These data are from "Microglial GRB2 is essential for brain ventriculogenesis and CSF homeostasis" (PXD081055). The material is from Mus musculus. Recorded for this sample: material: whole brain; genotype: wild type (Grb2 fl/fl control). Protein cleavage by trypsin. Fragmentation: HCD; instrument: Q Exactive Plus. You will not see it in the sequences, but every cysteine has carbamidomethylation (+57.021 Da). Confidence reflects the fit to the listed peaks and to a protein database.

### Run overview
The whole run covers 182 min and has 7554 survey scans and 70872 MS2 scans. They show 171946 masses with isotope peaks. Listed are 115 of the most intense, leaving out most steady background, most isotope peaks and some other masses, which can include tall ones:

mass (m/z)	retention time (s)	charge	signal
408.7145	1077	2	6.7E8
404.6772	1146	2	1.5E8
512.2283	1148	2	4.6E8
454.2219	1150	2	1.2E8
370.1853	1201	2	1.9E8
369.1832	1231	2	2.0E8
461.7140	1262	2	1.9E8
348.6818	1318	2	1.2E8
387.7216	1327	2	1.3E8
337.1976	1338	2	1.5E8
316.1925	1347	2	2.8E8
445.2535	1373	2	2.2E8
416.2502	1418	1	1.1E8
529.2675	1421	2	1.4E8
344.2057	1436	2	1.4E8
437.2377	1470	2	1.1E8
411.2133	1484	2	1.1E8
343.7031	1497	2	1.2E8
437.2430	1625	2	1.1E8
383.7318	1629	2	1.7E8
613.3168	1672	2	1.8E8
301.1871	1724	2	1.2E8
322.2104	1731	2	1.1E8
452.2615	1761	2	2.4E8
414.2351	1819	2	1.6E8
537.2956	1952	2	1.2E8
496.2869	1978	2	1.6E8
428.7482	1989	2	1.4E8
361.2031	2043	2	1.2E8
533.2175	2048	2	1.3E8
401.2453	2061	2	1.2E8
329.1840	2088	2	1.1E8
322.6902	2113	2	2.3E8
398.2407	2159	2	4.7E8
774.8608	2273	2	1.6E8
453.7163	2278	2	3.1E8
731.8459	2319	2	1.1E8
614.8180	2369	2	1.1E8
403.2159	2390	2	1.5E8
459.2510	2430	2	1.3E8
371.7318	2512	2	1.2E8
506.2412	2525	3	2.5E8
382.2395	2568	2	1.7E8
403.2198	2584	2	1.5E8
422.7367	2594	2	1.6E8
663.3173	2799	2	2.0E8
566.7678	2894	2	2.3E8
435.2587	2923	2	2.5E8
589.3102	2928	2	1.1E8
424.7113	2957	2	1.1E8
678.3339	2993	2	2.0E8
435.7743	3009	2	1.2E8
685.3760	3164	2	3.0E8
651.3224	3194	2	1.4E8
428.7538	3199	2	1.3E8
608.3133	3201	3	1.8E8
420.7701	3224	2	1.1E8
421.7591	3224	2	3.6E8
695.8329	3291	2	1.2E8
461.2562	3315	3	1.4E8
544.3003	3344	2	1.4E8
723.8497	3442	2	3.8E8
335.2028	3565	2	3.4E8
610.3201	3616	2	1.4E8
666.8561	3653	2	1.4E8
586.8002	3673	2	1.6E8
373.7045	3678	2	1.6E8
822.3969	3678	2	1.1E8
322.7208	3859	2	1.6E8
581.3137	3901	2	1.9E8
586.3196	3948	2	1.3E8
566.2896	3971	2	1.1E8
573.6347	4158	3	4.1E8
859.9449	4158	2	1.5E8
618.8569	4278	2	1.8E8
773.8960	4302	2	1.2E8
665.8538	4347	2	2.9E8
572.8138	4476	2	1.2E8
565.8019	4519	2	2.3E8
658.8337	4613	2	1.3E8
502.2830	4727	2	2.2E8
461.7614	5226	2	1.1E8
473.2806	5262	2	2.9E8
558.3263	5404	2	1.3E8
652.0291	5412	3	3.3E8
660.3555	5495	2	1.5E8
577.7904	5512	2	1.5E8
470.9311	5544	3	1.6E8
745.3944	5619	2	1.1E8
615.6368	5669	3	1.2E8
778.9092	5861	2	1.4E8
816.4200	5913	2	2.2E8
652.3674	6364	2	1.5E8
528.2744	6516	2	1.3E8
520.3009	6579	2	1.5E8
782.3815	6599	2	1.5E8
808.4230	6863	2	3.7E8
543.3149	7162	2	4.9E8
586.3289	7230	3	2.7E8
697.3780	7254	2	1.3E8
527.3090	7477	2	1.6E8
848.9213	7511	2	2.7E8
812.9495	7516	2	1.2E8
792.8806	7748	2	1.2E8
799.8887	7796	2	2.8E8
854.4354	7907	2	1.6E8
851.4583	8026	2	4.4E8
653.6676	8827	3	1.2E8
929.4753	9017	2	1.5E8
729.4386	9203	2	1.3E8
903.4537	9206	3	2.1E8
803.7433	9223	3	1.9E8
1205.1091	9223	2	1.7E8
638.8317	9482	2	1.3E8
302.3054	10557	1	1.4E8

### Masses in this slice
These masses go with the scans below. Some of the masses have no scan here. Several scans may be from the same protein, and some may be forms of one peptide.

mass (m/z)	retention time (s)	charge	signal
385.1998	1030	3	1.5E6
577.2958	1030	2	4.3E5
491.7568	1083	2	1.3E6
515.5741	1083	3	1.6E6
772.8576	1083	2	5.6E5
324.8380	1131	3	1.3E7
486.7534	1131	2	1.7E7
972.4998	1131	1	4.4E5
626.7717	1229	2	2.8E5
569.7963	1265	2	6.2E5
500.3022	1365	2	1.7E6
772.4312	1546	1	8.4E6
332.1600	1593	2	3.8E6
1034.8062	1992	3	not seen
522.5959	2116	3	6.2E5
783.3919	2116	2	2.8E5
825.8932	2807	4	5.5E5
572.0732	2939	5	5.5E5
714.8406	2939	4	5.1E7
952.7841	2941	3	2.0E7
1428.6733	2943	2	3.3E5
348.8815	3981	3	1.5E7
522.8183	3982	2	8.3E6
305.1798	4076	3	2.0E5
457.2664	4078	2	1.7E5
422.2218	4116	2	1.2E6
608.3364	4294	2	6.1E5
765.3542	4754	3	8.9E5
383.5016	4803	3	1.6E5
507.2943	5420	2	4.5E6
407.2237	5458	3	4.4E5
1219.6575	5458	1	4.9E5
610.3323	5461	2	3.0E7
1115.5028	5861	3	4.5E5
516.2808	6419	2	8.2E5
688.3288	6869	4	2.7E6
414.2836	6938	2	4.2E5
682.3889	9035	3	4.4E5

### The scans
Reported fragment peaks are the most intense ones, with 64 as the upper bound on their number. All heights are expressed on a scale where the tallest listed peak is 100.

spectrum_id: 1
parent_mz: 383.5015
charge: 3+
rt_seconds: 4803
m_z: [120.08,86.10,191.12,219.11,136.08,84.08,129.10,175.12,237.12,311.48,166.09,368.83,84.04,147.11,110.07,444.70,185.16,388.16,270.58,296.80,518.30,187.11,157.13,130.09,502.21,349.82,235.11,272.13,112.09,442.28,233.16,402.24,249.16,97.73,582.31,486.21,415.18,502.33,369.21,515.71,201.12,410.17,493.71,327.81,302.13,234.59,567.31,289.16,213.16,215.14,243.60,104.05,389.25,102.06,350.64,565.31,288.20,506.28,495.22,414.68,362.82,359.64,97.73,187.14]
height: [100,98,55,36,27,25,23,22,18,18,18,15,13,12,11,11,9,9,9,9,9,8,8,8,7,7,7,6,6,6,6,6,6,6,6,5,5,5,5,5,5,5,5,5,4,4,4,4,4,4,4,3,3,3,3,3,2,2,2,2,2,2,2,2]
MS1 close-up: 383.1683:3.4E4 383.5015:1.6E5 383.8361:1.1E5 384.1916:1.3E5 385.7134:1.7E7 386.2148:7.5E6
Explained peaks:
immonium L/I: 86.10
immonium Y: 136.08
y1: 175.12
y7 3+: 311.48
y8 3+: 349.82
y2-NH3: 272.13
immonium R-NH3: 112.09
y3: 402.24
y8-NH3 2+: 515.71
y6 2+: 410.17
y2: 289.16
y5-H2O 2+: 350.64
y4: 565.31
y5 2+: 359.64
Rank 1: TDLTDYLNR with a calcium ion in place of two protons (+37.947 Da); the site is not settled
Match confidence: favoured
From: Cytochrome b-c1 complex subunit 1, mitochondrial (Uqcrc1, Q9CZ13), if the peptide is right

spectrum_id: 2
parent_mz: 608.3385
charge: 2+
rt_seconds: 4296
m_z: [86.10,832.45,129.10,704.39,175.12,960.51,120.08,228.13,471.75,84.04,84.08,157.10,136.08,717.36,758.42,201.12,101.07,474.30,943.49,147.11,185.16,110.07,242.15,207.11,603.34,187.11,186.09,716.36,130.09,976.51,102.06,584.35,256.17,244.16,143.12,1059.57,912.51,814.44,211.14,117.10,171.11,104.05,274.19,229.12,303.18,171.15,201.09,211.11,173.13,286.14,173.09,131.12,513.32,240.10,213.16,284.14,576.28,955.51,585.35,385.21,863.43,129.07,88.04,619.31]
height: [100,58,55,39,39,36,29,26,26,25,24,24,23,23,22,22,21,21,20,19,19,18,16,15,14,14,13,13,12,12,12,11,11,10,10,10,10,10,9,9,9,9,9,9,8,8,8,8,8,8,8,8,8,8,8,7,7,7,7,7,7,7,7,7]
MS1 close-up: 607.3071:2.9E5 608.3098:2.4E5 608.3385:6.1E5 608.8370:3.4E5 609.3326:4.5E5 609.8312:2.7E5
Explained peaks:
immonium L/I: 86.10
y7: 832.45
a2: 129.10
y6: 704.39
y1: 175.12
y8: 960.51
internal VQ: 228.13
y8-H2O 2+: 471.75
immonium E-H2O: 84.04
b2: 157.10
internal SL: 201.12
immonium Q: 101.07
y4: 474.30
y8-NH3: 943.49
internal LV-CO: 185.16
y5: 603.34
immonium E: 102.06
b3: 256.17
y9: 1059.57
y7-H2O: 814.44
y2: 274.19
internal SL-CO: 173.13
internal LV: 213.16
Rank 1: GVVQQTESLVR
Match confidence: secure
From: E3 ubiquitin-protein ligase HECW2 (Hecw2, Q6I6G8)

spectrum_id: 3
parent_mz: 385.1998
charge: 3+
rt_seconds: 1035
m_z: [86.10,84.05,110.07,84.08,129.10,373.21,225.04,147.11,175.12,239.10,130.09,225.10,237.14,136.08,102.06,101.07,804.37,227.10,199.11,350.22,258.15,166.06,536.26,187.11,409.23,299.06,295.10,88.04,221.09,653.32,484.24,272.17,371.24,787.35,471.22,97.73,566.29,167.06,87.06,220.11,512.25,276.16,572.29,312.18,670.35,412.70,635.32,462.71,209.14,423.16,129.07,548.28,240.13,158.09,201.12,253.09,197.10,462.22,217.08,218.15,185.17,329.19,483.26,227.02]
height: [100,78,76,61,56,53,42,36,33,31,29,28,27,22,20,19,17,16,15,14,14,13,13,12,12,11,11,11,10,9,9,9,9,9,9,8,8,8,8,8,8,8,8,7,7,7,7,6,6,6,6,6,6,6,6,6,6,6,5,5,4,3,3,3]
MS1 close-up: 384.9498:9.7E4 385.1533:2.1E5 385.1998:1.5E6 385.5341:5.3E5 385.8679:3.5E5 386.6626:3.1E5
Explained peaks:
immonium L/I: 86.10
immonium E-H2O: 84.05
immonium H: 110.07
immonium K-NH3: 84.08
y1-H2O: 129.10
y3: 373.21
y1: 147.11
y1-NH3: 130.09
immonium E: 102.06
immonium Q: 101.07
y7: 804.37
b3: 350.22
y2-H2O: 258.15
y3 2+: 187.11
b6: 653.32
y4-NH3: 484.24
y7-NH3: 787.35
y8 2+: 471.22
b5: 566.29
y9-NH3 2+: 512.25
y2: 276.16
b6-H2O: 635.32
y8-NH3 2+: 462.71
b5-H2O: 548.28
y8-H2O 2+: 462.22
a2: 185.17
Rank 1: IVHSESQPEK
Match confidence: secure
From: Protein Shroom2 (Shroom2, A2ALU4)

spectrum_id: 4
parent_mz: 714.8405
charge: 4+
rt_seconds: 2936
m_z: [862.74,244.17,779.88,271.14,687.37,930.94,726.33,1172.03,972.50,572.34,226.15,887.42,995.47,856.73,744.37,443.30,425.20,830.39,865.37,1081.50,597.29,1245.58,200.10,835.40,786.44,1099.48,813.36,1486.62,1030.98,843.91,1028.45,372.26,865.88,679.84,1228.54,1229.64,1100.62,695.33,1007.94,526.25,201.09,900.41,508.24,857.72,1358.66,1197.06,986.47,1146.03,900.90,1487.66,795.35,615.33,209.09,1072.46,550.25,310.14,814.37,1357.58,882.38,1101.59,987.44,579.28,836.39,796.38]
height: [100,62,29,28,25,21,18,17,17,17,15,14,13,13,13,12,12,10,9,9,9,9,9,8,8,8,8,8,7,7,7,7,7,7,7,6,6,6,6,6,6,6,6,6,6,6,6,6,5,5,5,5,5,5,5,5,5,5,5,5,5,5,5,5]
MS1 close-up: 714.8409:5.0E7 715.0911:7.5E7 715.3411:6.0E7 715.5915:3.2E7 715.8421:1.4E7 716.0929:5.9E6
Explained peaks:
y24 3+: 862.74
y2: 244.17
y14 2+: 779.88
b3: 271.14
y6: 687.37
y17 2+: 930.94
y9: 972.50
y5: 572.34
y2-H2O: 226.15
y16 2+: 887.42
y18 2+: 995.47
y13 2+: 744.37
y4: 443.30
internal PPTE: 425.20
y23 3+: 830.39
y20 2+: 1081.50
internal PPTETA: 597.29
internal AQ: 200.10
y15-NH3 2+: 835.40
y7: 786.44
y19 2+: 1030.98
y15 2+: 843.91
y3: 372.26
y12 2+: 679.84
y11: 1229.64
b7: 695.33
internal PPTET: 526.25
internal AE: 201.09
y18-H2O 2+: 986.47
y21 2+: 1146.03
y11 2+: 615.33
b8: 796.38
Rank 1: AAQPPTETAESSQAEEEKDAVDEAKPK
Match confidence: secure
From: Neuromodulin (Gap43, P06837)

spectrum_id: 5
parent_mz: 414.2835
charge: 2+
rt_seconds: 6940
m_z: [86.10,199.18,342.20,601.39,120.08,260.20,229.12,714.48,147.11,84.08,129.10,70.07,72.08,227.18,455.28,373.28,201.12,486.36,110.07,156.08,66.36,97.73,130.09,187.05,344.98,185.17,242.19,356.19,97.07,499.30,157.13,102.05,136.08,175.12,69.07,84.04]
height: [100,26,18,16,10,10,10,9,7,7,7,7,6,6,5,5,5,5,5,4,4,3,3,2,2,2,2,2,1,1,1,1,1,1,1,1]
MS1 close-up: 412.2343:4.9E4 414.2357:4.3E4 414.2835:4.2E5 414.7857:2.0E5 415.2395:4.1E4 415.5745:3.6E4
Explained peaks:
immonium L/I: 86.10
a2: 199.18
b3: 342.20
y5: 601.39
y2: 260.20
internal LD: 229.12
y6: 714.48
y1: 147.11
immonium K-NH3: 84.08
y1-H2O: 129.10
b2: 227.18
b4: 455.28
y3: 373.28
internal LD-CO: 201.12
y4: 486.36
y1-NH3: 130.09
y2-H2O: 242.19
Rank 1: ILDILLK
Match confidence: uncertain
Other possibilities: LLDILLK (outside chance); LIDLLIK (outside chance)
From: Calcium-binding protein 39 (Cab39, Q06138) (or a close relative)

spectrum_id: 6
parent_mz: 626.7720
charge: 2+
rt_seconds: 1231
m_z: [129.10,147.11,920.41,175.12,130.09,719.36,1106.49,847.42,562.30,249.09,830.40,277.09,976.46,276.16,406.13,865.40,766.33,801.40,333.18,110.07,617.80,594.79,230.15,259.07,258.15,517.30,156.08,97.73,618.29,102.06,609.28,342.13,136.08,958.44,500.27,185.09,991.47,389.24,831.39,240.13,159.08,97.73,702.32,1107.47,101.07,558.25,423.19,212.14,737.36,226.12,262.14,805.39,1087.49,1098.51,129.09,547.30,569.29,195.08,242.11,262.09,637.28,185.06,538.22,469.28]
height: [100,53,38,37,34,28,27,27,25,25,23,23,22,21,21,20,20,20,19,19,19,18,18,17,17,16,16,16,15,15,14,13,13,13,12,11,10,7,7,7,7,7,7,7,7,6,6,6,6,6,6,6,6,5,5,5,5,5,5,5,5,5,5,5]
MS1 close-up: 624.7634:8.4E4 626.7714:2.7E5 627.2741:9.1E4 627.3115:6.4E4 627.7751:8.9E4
Explained peaks:
y1-H2O: 129.10
y1: 147.11
y1-NH3: 130.09
y6: 719.36
y7: 847.42
a2: 249.09
y7-NH3: 830.40
b2: 277.09
y8: 976.46
y2: 276.16
b3: 406.13
b2-H2O: 259.07
y2-H2O: 258.15
y4: 517.30
immonium E: 102.06
b3-CH4SO: 342.13
y8-H2O: 958.44
y4-NH3: 500.27
y3: 389.24
immonium Q: 101.07
y9-H2O: 1087.49
Rank 1: M[+15.9949]EEQSDQLEK
Match confidence: secure
From: Huntingtin-interacting protein 1-related protein (Hip1r, Q9JKY5)

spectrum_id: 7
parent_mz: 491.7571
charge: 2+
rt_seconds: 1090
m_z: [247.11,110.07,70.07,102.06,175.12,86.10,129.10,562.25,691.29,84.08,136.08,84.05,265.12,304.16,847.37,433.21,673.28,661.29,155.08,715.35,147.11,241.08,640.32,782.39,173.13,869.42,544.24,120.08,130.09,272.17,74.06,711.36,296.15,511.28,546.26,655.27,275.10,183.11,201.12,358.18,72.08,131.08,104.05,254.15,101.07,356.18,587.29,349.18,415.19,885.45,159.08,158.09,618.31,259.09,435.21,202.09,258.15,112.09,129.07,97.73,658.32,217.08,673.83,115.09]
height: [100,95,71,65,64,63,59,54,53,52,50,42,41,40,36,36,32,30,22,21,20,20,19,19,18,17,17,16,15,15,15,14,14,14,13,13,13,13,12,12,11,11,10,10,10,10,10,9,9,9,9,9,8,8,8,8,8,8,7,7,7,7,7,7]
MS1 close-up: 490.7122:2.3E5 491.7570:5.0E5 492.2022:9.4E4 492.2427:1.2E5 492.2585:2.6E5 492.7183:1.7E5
Explained peaks:
immonium H: 110.07
immonium E: 102.06
y1: 175.12
immonium L/I: 86.10
immonium E-H2O: 84.05
y5: 640.32
y7: 782.39
a2: 173.13
y8: 869.42
y6: 711.36
y4: 511.28
b2-H2O: 183.11
b2: 201.12
b3-H2O: 254.15
immonium Q: 101.07
y6 2+: 356.18
y1-NH3: 158.09
y8 2+: 435.21
immonium R-NH3: 112.09
Rank 1: LSAAEAQHR
Match confidence: secure
From: Complement component C1q receptor (Cd93, O89103)

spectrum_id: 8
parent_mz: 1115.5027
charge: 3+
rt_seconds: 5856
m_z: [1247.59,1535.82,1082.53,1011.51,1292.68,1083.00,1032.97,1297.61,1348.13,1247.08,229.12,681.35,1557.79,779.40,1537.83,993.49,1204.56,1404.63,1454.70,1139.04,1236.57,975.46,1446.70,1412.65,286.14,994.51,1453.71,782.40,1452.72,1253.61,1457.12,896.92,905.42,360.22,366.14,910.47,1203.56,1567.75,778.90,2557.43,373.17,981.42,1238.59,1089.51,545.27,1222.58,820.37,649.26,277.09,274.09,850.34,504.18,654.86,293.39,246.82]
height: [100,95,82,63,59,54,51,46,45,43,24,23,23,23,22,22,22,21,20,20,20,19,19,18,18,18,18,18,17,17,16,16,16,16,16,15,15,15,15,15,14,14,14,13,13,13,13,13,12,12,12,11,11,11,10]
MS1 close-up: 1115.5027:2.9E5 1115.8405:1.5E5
Explained peaks:
y24 2+ isotope: 1247.59
y11: 1082.53
y10: 1011.51
y13: 1292.68
y20 2+: 1032.97
y25 2+: 1297.61
y26 2+: 1348.13
y24 2+: 1247.08
b2: 229.12
y7: 681.35
y10-H2O: 993.49
b26-H2O 2+: 1404.63
y22 2+: 1139.04
y19 2+: 975.46
y27 2+: 1412.65
b3: 286.14
y8: 782.40
y14: 1452.72
y4: 360.22
y9: 910.47
y23 2+: 1203.56
y15: 1567.75
b4: 373.17
y24-NH3 2+: 1238.59
b6: 649.26
internal M[+15.9949]E: 277.09
Rank 1: LDGSM[+15.9949]ETTSEIVDSASHDCPLATQTYGTAAAK at M+1
Match confidence: secure
From: WD repeat domain phosphoinositide-interacting protein 2 (Wipi2, Q80W47)

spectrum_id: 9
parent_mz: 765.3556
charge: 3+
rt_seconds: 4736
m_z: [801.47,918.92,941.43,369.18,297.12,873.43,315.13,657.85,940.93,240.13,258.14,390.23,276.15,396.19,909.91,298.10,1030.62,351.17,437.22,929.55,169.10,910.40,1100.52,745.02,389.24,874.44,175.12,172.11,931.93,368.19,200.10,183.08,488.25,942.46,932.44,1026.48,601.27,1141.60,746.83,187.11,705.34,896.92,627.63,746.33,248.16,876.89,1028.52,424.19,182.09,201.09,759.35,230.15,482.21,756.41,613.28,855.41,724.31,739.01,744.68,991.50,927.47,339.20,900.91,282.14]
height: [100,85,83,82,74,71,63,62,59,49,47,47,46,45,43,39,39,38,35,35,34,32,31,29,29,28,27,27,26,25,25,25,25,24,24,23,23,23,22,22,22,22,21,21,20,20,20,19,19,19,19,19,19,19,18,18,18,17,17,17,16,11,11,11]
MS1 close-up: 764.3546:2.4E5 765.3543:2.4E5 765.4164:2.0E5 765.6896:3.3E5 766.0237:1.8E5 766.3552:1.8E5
Explained peaks:
y20 2+ isotope: 941.43
internal PAAE: 369.18
b3-H2O: 297.12
y9: 873.43
b3: 315.13
y20 2+: 940.93
internal PAA: 240.13
y4: 390.23
b4-H2O: 396.19
b3-NH3: 298.10
y9 2+: 437.22
a2: 172.11
y20-H2O 2+: 931.93
b2: 200.10
b2-NH3: 183.08
y4-NH3 2+: 187.11
y7: 705.34
y2: 248.16
b2-H2O: 182.09
parent-H2O 3+: 759.35
y2-H2O: 230.15
y9-H2O: 855.41
internal VPAA: 339.20
Rank 1: QADVPAAVTDAAATTPAAEDAATK, carrying a potassium ion in place of a proton (+37.956 Da) at an undetermined site
Match confidence: uncertain
From: Neuromodulin (Gap43, P06837), if the peptide is right

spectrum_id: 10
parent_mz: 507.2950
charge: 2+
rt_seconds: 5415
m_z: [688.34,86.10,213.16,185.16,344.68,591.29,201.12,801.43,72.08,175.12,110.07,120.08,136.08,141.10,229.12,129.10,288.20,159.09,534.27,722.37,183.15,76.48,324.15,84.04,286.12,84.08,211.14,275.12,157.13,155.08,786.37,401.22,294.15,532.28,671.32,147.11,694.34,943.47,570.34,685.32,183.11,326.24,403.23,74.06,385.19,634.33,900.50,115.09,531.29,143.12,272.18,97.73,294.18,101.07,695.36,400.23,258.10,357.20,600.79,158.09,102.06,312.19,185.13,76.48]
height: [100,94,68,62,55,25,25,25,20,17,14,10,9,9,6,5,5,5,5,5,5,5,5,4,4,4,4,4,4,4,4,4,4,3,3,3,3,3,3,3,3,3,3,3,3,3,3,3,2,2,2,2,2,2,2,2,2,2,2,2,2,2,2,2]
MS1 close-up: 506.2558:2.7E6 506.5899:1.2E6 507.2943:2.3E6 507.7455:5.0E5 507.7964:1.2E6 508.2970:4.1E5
Explained peaks:
y6: 688.34
immonium L/I: 86.10
b2: 213.16
a2: 185.16
y6 2+: 344.68
y5: 591.29
internal VE-CO: 201.12
y7: 801.43
immonium V: 72.08
y1: 175.12
internal VE: 229.12
y4: 534.27
internal LP-CO: 183.15
immonium E-H2O: 84.04
internal PGM: 286.12
internal LP: 211.14
internal PG: 155.08
y7 2+: 401.22
y6-NH3: 671.32
b3: 326.24
y3: 403.23
internal PGMV: 385.19
y8: 900.50
y1-NH3: 158.09
immonium E: 102.06
Rank 1: LVLPGMVER
Match confidence: favoured
Other possibilities: IVLPGMVER (outside chance)
From: Very-long-chain 3-oxoacyl-CoA reductase (Hsd17b12, O70503) (or a close relative)

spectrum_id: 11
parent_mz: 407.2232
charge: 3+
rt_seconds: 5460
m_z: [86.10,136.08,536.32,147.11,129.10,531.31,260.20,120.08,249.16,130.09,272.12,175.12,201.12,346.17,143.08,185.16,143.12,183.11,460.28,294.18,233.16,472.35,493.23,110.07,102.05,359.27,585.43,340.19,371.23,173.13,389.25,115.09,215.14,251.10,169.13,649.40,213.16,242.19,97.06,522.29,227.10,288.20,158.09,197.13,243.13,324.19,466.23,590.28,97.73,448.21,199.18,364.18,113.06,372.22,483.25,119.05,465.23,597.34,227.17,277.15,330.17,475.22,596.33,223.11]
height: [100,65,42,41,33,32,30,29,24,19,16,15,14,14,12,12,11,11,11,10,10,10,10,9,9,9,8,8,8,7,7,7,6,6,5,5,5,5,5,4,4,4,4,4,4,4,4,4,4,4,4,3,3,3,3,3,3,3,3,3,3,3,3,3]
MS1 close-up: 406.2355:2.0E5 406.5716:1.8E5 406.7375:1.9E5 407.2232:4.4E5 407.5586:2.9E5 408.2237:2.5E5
Explained peaks:
immonium L/I: 86.10
immonium Y: 136.08
y1: 147.11
y1-H2O: 129.10
y5: 531.31
y2: 260.20
y1-NH3: 130.09
internal AAE: 272.12
internal SL: 201.12
b3-H2O: 346.17
internal AA: 143.08
internal SL-H2O: 183.11
y4: 460.28
b4: 493.23
immonium E: 102.05
internal LEP: 340.19
y3-H2O: 371.23
internal SL-CO: 173.13
internal AA-CO: 115.09
internal LE-CO: 215.14
b2: 251.10
internal PV-CO: 169.13
y2-H2O: 242.19
internal EP: 227.10
internal PV: 197.13
internal LE: 243.13
b5: 590.28
b3: 364.18
a4: 465.23
internal SLE: 330.17
b4-H2O: 475.22
a2: 223.11
Rank 1: YSLEPVAAELK
Match confidence: secure
From: Phosphoglycerate kinase 1 (Pgk1, P09411)

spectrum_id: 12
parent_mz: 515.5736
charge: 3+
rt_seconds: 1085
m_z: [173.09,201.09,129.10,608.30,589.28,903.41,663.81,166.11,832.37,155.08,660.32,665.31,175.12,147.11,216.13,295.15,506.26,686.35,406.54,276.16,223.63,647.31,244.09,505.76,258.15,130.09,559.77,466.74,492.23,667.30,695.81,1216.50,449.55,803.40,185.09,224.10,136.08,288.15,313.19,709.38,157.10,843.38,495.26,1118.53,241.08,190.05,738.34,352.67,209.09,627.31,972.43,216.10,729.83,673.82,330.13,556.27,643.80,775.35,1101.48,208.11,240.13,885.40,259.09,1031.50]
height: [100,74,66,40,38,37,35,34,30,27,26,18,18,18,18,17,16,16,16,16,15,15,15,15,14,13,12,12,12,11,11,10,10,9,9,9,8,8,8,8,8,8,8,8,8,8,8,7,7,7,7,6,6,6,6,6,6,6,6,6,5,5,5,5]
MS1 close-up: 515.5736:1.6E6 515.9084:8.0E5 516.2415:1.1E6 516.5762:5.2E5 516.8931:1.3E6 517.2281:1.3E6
Explained peaks:
a2: 173.09
b2: 201.09
y1-H2O: 129.10
y12 2+: 608.30
y5: 589.28
y9: 903.41
y13-H2O 2+: 663.81
y8: 832.37
y6: 660.32
y1: 147.11
internal SK: 216.13
y5 2+: 295.15
y2: 276.16
internal AGD: 244.09
y2-H2O: 258.15
y1-NH3: 130.09
y11 2+: 559.77
y4: 492.23
internal PS: 185.09
internal PSK: 313.19
internal PS-CO: 157.10
y11: 1118.53
internal EE-H2O: 241.08
b3: 330.13
internal PSKAGD: 556.27
y7: 775.35
b9: 885.40
internal EE: 259.09
y10: 1031.50
Rank 1: AEEPSKAGDAPSEEK
Match confidence: secure
From: Neuromodulin (Gap43, P06837)

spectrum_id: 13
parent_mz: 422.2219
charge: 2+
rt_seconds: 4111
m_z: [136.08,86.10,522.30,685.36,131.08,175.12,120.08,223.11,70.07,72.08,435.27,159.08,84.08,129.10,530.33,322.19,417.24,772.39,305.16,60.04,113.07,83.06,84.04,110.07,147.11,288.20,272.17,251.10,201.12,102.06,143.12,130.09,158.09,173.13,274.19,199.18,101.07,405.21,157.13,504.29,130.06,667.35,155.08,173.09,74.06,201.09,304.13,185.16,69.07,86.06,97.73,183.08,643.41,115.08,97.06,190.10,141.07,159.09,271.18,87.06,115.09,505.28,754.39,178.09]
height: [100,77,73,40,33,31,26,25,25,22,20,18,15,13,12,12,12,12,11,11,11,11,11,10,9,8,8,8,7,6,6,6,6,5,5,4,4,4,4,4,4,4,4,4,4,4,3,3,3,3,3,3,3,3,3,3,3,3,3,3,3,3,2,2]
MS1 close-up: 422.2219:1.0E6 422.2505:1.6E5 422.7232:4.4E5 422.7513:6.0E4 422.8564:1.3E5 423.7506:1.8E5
Explained peaks:
immonium Y: 136.08
immonium L/I: 86.10
y4: 522.30
y5: 685.36
a2: 131.08
y1: 175.12
immonium F: 120.08
internal SY-CO: 223.11
y3: 435.27
b2: 159.08
y2: 322.19
y6: 772.39
y2-NH3: 305.16
immonium S: 60.04
internal SY: 251.10
internal SL: 201.12
y1-NH3: 158.09
internal SL-CO: 173.13
y4-H2O: 504.29
y5-H2O: 667.35
b3-H2O: 304.13
b2-H2O: 141.07
y4-NH3: 505.28
y6-H2O: 754.39
Rank 1: ASYSLFR
Match confidence: secure
From: Very-long-chain 3-oxoacyl-CoA reductase (Hsd17b12, O70503)

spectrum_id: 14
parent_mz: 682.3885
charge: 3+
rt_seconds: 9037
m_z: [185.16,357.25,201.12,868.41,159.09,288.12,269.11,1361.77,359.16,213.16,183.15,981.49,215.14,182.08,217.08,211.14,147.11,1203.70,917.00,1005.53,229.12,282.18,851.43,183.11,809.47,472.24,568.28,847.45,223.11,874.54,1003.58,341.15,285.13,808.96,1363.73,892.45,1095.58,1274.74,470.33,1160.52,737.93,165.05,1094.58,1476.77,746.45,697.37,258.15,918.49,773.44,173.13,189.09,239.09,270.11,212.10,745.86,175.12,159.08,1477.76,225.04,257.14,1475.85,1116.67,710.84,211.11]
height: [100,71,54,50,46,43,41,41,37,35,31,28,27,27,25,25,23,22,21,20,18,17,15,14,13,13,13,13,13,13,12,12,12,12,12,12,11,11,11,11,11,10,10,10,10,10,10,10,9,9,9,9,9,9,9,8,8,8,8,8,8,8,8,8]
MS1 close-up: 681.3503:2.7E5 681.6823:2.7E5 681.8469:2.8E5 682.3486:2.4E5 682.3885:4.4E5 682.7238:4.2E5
Explained peaks:
a2: 185.16
y3: 357.25
internal SEA: 288.12
y12: 1361.77
internal SEAA: 359.16
b2: 213.16
y1: 147.11
y10: 1203.70
y17 2+: 917.00
b3-H2O: 282.18
y7: 874.54
y8: 1003.58
y15 2+: 808.96
y11: 1274.74
y4: 470.33
y13 2+: 737.93
y6: 746.45
y14 2+: 773.44
y9: 1116.67
Rank 1: VLSEAAISASLEKFEIPLK
Match confidence: secure
From: Fatty acid CoA ligase Acsl3 (Acsl3, Q9CZW4)

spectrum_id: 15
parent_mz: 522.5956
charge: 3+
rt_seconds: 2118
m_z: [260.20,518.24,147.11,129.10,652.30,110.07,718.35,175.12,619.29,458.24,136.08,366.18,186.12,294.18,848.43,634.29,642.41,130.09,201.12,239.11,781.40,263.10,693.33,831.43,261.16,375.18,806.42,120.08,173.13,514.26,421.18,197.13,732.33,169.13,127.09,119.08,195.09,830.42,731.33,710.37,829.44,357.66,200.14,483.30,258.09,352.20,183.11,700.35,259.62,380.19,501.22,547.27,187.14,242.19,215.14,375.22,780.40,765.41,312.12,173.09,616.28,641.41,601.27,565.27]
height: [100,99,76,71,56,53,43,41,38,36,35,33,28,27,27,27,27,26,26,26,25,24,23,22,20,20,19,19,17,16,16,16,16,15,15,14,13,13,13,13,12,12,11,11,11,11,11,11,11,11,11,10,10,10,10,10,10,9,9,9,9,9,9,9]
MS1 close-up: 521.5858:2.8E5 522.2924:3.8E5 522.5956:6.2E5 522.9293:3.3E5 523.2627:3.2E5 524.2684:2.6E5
Explained peaks:
y4: 518.24
y1: 147.11
y1-H2O: 129.10
b6: 652.30
immonium H: 110.07
y6: 718.35
y5: 619.29
b7-H2O 2+: 366.18
b8: 848.43
b6-H2O: 634.29
y1-NH3: 130.09
internal VT: 201.12
y2: 261.16
b7 2+: 375.18
internal VT-CO: 173.13
y3: 421.18
internal PV: 197.13
b7-NH3: 732.33
internal PV-CO: 169.13
internal HG: 195.09
b8-H2O: 830.42
internal PC: 258.09
a3: 352.20
internal VT-H2O: 183.11
y6-H2O: 700.35
y4 2+: 259.62
b3: 380.19
y4-NH3: 501.22
b5-H2O: 547.27
a2: 215.14
y5-H2O: 601.27
b5: 565.27
Rank 1: ELHGQSPVVTPCNK
Match confidence: secure
From: Cleavage and polyadenylation specificity factor subunit 6 (Cpsf6, Q6NVF9)

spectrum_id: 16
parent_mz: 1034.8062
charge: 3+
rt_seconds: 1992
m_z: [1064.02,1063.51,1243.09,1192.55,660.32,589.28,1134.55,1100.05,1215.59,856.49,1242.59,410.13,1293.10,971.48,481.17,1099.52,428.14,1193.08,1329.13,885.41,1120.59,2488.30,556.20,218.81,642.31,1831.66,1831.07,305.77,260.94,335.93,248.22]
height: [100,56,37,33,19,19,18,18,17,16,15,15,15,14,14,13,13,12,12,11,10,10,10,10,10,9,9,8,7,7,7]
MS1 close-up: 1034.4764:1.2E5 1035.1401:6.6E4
Explained peaks:
y21 2+ isotope: 1064.02
y21 2+: 1063.51
y25 2+ isotope: 1243.09
y6: 660.32
y5: 589.28
y23 2+: 1134.55
y12: 1215.59
y25 2+: 1242.59
y26 2+: 1293.10
b5-H2O: 428.14
y17 2+: 885.41
y6-H2O: 642.31
Rank 1: EGDGSATTDAAPATSPKAEEPSKAGDAPSEEK at M+1
Match confidence: probable
From: Neuromodulin (Gap43, P06837)

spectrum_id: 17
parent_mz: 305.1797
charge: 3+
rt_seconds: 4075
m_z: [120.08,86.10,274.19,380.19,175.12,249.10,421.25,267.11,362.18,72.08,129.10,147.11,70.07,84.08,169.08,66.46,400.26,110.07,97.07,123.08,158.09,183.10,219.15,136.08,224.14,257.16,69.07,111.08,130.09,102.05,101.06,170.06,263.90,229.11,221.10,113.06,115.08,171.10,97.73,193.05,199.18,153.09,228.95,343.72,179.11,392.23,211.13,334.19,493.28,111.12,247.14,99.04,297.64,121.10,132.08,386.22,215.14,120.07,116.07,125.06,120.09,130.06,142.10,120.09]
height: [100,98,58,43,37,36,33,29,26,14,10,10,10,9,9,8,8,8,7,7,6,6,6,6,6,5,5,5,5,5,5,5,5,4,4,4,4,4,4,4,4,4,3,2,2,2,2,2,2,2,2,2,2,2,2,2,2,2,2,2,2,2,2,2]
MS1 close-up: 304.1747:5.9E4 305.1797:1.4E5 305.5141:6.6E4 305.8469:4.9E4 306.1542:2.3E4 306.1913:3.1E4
Explained peaks:
immonium F: 120.08
immonium L/I: 86.10
y2: 274.19
b3: 380.19
y1: 175.12
b2-H2O: 249.10
y3: 421.25
b2: 267.11
b3-H2O: 362.18
immonium V: 72.08
immonium H: 110.07
y1-NH3: 158.09
y2-NH3: 257.16
a1: 102.05
y3 2+: 211.13
b4: 493.28
b4 2+: 247.14
Rank 1: EHLLFVR
Match confidence: probable
From: E3 ubiquitin-protein ligase HECW2 (Hecw2, Q6I6G8) (or a close relative)

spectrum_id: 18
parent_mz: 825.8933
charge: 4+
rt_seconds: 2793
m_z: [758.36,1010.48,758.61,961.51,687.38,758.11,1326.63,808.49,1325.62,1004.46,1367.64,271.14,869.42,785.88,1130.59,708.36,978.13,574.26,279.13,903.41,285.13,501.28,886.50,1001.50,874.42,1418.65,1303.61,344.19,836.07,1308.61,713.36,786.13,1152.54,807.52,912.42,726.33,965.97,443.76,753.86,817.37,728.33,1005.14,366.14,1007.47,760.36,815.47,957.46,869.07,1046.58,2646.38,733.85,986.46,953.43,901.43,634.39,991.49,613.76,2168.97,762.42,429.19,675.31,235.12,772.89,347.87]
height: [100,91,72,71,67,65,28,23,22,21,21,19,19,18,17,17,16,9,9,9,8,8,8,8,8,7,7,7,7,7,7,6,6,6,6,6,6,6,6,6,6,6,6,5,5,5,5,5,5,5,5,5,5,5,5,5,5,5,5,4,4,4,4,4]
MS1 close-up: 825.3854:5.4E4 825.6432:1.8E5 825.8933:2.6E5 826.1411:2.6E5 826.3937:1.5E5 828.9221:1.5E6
Explained peaks:
y28 3+: 1010.48
y6: 687.38
y28 4+: 758.11
y25 2+: 1367.64
b3: 271.14
y10: 1130.59
y13 2+: 708.36
y27 3+: 978.13
y8: 886.50
y18 2+: 1001.50
y6 2+: 344.19
y21 2+: 1152.54
y17 2+: 965.97
y8 2+: 443.76
y7: 815.47
y17-NH3 2+: 957.46
y24 3+: 869.07
Rank 1: AAQPPTETAESSQAEEEKDAVDEAKPKESAR at M+1
Match confidence: probable
From: Neuromodulin (Gap43, P06837)

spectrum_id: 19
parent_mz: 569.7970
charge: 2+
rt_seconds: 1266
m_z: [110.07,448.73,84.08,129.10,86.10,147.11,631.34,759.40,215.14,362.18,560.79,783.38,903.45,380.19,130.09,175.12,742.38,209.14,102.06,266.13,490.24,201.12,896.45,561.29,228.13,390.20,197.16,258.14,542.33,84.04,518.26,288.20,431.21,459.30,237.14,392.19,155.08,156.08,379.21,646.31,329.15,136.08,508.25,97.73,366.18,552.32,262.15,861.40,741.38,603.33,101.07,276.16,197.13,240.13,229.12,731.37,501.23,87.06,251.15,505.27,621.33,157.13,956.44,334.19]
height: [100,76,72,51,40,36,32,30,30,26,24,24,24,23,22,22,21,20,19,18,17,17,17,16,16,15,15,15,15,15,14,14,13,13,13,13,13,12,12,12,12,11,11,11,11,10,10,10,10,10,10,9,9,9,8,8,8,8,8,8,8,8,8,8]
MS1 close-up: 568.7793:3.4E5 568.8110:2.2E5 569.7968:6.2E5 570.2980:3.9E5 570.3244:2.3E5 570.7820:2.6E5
Explained peaks:
immonium H: 110.07
y7 2+: 448.73
immonium K-NH3: 84.08
y1-H2O: 129.10
immonium L/I: 86.10
y1: 147.11
y5: 631.34
y6: 759.40
a2: 215.14
b3-H2O: 362.18
parent-H2O 2+: 560.79
b3: 380.19
y1-NH3: 130.09
y6-NH3: 742.38
a1: 102.06
internal HQ: 266.13
b4-H2O: 490.24
y7: 896.45
parent-NH3 2+: 561.29
y3: 390.20
y2-H2O: 258.14
immonium E-H2O: 84.04
y4: 518.26
internal LHQ: 379.21
b4: 508.25
y6-H2O: 741.38
b5-H2O: 603.33
immonium Q: 101.07
y2: 276.16
y4-NH3: 501.23
immonium N: 87.06
internal LH: 251.15
y8 2+: 505.27
b5: 621.33
Rank 1: ELHQLQNEK
Match confidence: secure
From: STE20-like serine/threonine-protein kinase (Slk, O54988)

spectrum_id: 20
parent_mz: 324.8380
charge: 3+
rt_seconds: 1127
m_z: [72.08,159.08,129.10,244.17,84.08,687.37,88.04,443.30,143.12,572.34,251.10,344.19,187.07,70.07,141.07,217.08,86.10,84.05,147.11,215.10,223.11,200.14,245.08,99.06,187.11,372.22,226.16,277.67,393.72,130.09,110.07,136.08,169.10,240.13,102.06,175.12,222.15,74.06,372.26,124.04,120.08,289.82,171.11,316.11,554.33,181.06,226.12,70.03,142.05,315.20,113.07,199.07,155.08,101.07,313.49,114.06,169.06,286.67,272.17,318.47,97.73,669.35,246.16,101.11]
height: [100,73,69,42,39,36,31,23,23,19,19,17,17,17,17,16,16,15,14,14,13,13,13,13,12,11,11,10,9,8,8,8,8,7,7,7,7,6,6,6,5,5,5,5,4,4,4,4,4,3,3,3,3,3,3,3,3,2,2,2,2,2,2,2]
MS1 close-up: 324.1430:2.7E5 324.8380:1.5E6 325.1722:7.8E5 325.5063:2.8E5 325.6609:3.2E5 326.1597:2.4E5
Against scan 4, the neutral mass is about 1883.84 Da lighter. Shared peaks include that scan's y2, y3, y4, y5 and y6.
Explained peaks:
immonium V: 72.08
a2: 159.08
y1-H2O: 129.10
y2: 244.17
immonium K-NH3: 84.08
y6: 687.37
a1: 88.04
y4: 443.30
internal AV-CO: 143.12
y5: 572.34
y6 2+: 344.19
b2: 187.07
immonium P: 70.07
internal DE-CO: 217.08
immonium E-H2O: 84.05
y1: 147.11
internal VD: 215.10
internal AK: 200.14
internal DE: 245.08
internal VD-CO: 187.11
y2-H2O: 226.16
y5-H2O 2+: 277.67
y7 2+: 393.72
y1-NH3: 130.09
immonium E: 102.06
y4 2+: 222.15
y1 2+: 74.06
y3: 372.26
internal AV: 171.11
internal DEA: 316.11
y5-H2O: 554.33
b2-H2O: 169.06
y5 2+: 286.67
y6-H2O: 669.35
immonium K: 101.11
Rank 1: DAVDEAKPK
Match confidence: secure
From: Neuromodulin (Gap43, P06837)

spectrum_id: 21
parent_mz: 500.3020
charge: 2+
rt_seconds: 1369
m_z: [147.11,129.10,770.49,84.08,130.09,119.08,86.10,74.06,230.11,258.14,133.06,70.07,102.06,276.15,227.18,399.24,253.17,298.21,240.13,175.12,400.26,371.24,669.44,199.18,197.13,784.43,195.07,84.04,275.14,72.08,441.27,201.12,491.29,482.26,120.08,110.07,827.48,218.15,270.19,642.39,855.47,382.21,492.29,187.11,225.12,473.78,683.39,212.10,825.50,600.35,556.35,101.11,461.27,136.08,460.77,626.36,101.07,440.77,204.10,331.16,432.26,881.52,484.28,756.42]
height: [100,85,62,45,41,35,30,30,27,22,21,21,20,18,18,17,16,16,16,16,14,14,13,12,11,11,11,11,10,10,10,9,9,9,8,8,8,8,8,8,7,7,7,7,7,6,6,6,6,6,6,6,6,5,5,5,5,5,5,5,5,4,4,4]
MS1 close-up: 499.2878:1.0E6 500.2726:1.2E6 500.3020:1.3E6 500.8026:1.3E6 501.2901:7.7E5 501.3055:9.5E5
Explained peaks:
y1: 147.11
y1-H2O: 129.10
immonium K-NH3: 84.08
y1-NH3: 130.09
immonium L/I: 86.10
b2-NH3: 240.13
immonium Q-NH3: 84.04
immonium V: 72.08
parent-H2O 2+: 491.29
immonium K: 101.11
b5: 626.36
a1: 101.07
Rank 1: QKQQLQVK
Match confidence: favoured
From: Involucrin (Ivl, P48997), if the peptide is right

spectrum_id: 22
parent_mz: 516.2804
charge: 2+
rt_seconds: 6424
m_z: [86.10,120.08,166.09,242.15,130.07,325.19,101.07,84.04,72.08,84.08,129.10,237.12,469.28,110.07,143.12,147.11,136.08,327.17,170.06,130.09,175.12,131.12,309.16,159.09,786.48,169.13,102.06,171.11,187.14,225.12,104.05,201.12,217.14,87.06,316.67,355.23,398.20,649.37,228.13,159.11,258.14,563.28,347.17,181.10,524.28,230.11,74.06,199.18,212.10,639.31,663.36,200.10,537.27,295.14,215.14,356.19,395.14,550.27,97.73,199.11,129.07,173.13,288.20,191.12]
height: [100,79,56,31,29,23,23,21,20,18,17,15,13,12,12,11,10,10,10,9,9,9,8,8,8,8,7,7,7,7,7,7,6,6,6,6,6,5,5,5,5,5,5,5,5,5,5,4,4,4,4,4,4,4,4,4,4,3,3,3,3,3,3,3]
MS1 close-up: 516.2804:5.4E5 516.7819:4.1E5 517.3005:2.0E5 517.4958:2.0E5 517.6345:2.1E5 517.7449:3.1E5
Explained peaks:
immonium L/I: 86.10
immonium F: 120.08
y1: 166.09
b2: 242.15
internal LNP: 325.19
immonium Q: 101.07
immonium Q-NH3: 84.04
y2: 237.12
b4: 469.28
internal PTQ: 327.17
internal PTQ-H2O: 309.16
internal PT-CO: 171.11
b2-NH3: 225.12
immonium N: 87.06
b3: 355.23
internal PTQA: 398.20
b6-H2O: 649.37
internal LN: 228.13
y5: 563.28
y3-H2O: 347.17
internal PT-H2O: 181.10
internal TQ: 230.11
immonium T: 74.06
internal NP: 212.10
internal QA: 200.10
internal QLN: 356.19
internal PT: 199.11
Rank 1: LQLNPTQAF
Match confidence: secure
From: Microtubule-associated protein 1 light chain 3 alpha (Map1lc3a, Q91VR7)

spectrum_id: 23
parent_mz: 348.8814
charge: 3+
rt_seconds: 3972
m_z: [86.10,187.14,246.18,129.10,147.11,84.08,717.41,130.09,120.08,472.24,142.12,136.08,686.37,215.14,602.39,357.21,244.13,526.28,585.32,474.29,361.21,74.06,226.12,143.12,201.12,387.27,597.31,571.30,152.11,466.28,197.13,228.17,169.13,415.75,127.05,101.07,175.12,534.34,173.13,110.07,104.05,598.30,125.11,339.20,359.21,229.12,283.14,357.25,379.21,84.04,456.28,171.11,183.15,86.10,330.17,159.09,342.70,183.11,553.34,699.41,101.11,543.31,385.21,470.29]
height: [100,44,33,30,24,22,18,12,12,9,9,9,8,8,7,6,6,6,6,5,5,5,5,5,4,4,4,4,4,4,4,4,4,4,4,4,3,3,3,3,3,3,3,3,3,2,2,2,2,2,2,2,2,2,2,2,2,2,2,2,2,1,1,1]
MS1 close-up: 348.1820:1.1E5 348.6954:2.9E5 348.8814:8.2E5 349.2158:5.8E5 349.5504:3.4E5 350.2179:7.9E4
Explained peaks:
immonium L/I: 86.10
a2: 187.14
y2: 246.18
y1-H2O: 129.10
y1: 147.11
immonium K-NH3: 84.08
y6: 717.41
y1-NH3: 130.09
internal DKLD: 472.24
b2: 215.14
y5: 602.39
internal LDK: 357.21
internal DK: 244.13
y4: 474.29
y3: 361.21
y1 2+: 74.06
internal LD-CO: 201.12
y8 2+: 466.28
b2-H2O: 197.13
y2-H2O: 228.17
y7 2+: 415.75
y6 2+: 359.21
internal LD: 229.12
y4-H2O: 456.28
internal TLD: 330.17
b5-H2O: 553.34
y6-H2O: 699.41
immonium K: 101.11
Rank 1: LTLDKLDVK
Match confidence: secure
From: Phosphoglycerate kinase 1 (Pgk1, P09411)

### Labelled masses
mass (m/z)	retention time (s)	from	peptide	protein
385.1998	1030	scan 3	IVHSESQPEK	Shroom2
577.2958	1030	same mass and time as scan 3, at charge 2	IVHSESQPEK	Shroom2
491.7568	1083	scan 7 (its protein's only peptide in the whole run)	LSAAEAQHR	Cd93 (rests on one peptide)
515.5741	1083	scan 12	AEEPSKAGDAPSEEK	Gap43
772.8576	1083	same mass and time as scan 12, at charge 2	AEEPSKAGDAPSEEK	Gap43
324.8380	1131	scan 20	DAVDEAKPK	Gap43
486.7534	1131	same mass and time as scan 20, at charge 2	DAVDEAKPK	Gap43
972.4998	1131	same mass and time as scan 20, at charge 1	DAVDEAKPK	Gap43
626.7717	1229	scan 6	M[+15.9949]EEQSDQLEK	Hip1r
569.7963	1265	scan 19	ELHQLQNEK	Slk
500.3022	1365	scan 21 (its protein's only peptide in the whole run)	QKQQLQVK (uncertain)	Ivl, if the peptide is right (rests on one peptide)
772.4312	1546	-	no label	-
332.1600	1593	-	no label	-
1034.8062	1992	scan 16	EGDGSATTDAAPATSPKAEEPSKAGDAPSEEK at M+1	Gap43
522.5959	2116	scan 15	ELHGQSPVVTPCNK	Cpsf6
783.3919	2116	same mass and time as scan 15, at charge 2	ELHGQSPVVTPCNK	Cpsf6
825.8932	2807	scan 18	AAQPPTETAESSQAEEEKDAVDEAKPKESAR at M+1	Gap43
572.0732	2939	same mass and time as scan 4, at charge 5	AAQPPTETAESSQAEEEKDAVDEAKPK	Gap43
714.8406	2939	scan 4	AAQPPTETAESSQAEEEKDAVDEAKPK	Gap43
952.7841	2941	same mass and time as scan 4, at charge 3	AAQPPTETAESSQAEEEKDAVDEAKPK	Gap43
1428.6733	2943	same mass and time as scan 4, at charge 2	AAQPPTETAESSQAEEEKDAVDEAKPK	Gap43
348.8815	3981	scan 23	LTLDKLDVK	Pgk1
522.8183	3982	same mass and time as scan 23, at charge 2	LTLDKLDVK	Pgk1
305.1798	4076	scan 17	EHLLFVR	Hecw2 (or a close relative)
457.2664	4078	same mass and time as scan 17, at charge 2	EHLLFVR	Hecw2 (or a close relative)
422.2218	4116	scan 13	ASYSLFR	Hsd17b12
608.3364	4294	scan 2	GVVQQTESLVR	Hecw2
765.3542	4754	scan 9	QADVPAAVTDAAATTPAAEDAATK with a potassium ion in place of a proton (+37.956 Da) (unlocalised) (only a guess)	Gap43, if the peptide is right
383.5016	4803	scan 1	TDLTDYLNR with a calcium ion in place of two protons (+37.947 Da); the site is not settled (uncertain)	Uqcrc1, if the peptide is right
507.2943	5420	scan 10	LVLPGMVER (I or L uncertain)	Hsd17b12 (or a close relative)
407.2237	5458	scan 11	YSLEPVAAELK	Pgk1
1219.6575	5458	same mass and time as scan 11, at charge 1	YSLEPVAAELK	Pgk1
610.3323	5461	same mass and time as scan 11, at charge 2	YSLEPVAAELK	Pgk1
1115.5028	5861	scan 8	LDGSM[+15.9949]ETTSEIVDSASHDCPLATQTYGTAAAK at M+1	Wipi2
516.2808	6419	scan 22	LQLNPTQAF	Map1lc3a
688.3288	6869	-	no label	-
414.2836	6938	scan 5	ILDILLK (I or L uncertain)	Cab39 (or a close relative)
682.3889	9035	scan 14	VLSEAAISASLEKFEIPLK	Acsl3

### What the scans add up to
- Scans 2 and 17: 2 peptides of E3 ubiquitin-protein ligase HECW2 (Hecw2, Q6I6G8). These scans cover residues 7-13 and 1423-1433 of its 1578 residues. 1 of the peptides could also come from a close relative.
- Scans 4, 12, 16, 18 and 20: 5 peptides of Neuromodulin (Gap43, P06837). These scans cover residues 82-113 and 182-212 of its 227 residues. Scan 9 may belong here too.
- Scans 10 and 13: 2 peptides of Very-long-chain 3-oxoacyl-CoA reductase (Hsd17b12, O70503). These scans cover residues 26-32 and 171-179 of its 312 residues. 1 of the peptides could also come from a close relative.
- Scans 11 and 23: 2 peptides of Phosphoglycerate kinase 1 (Pgk1, P09411). These scans cover residues 7-15 and 76-86 of its 417 residues.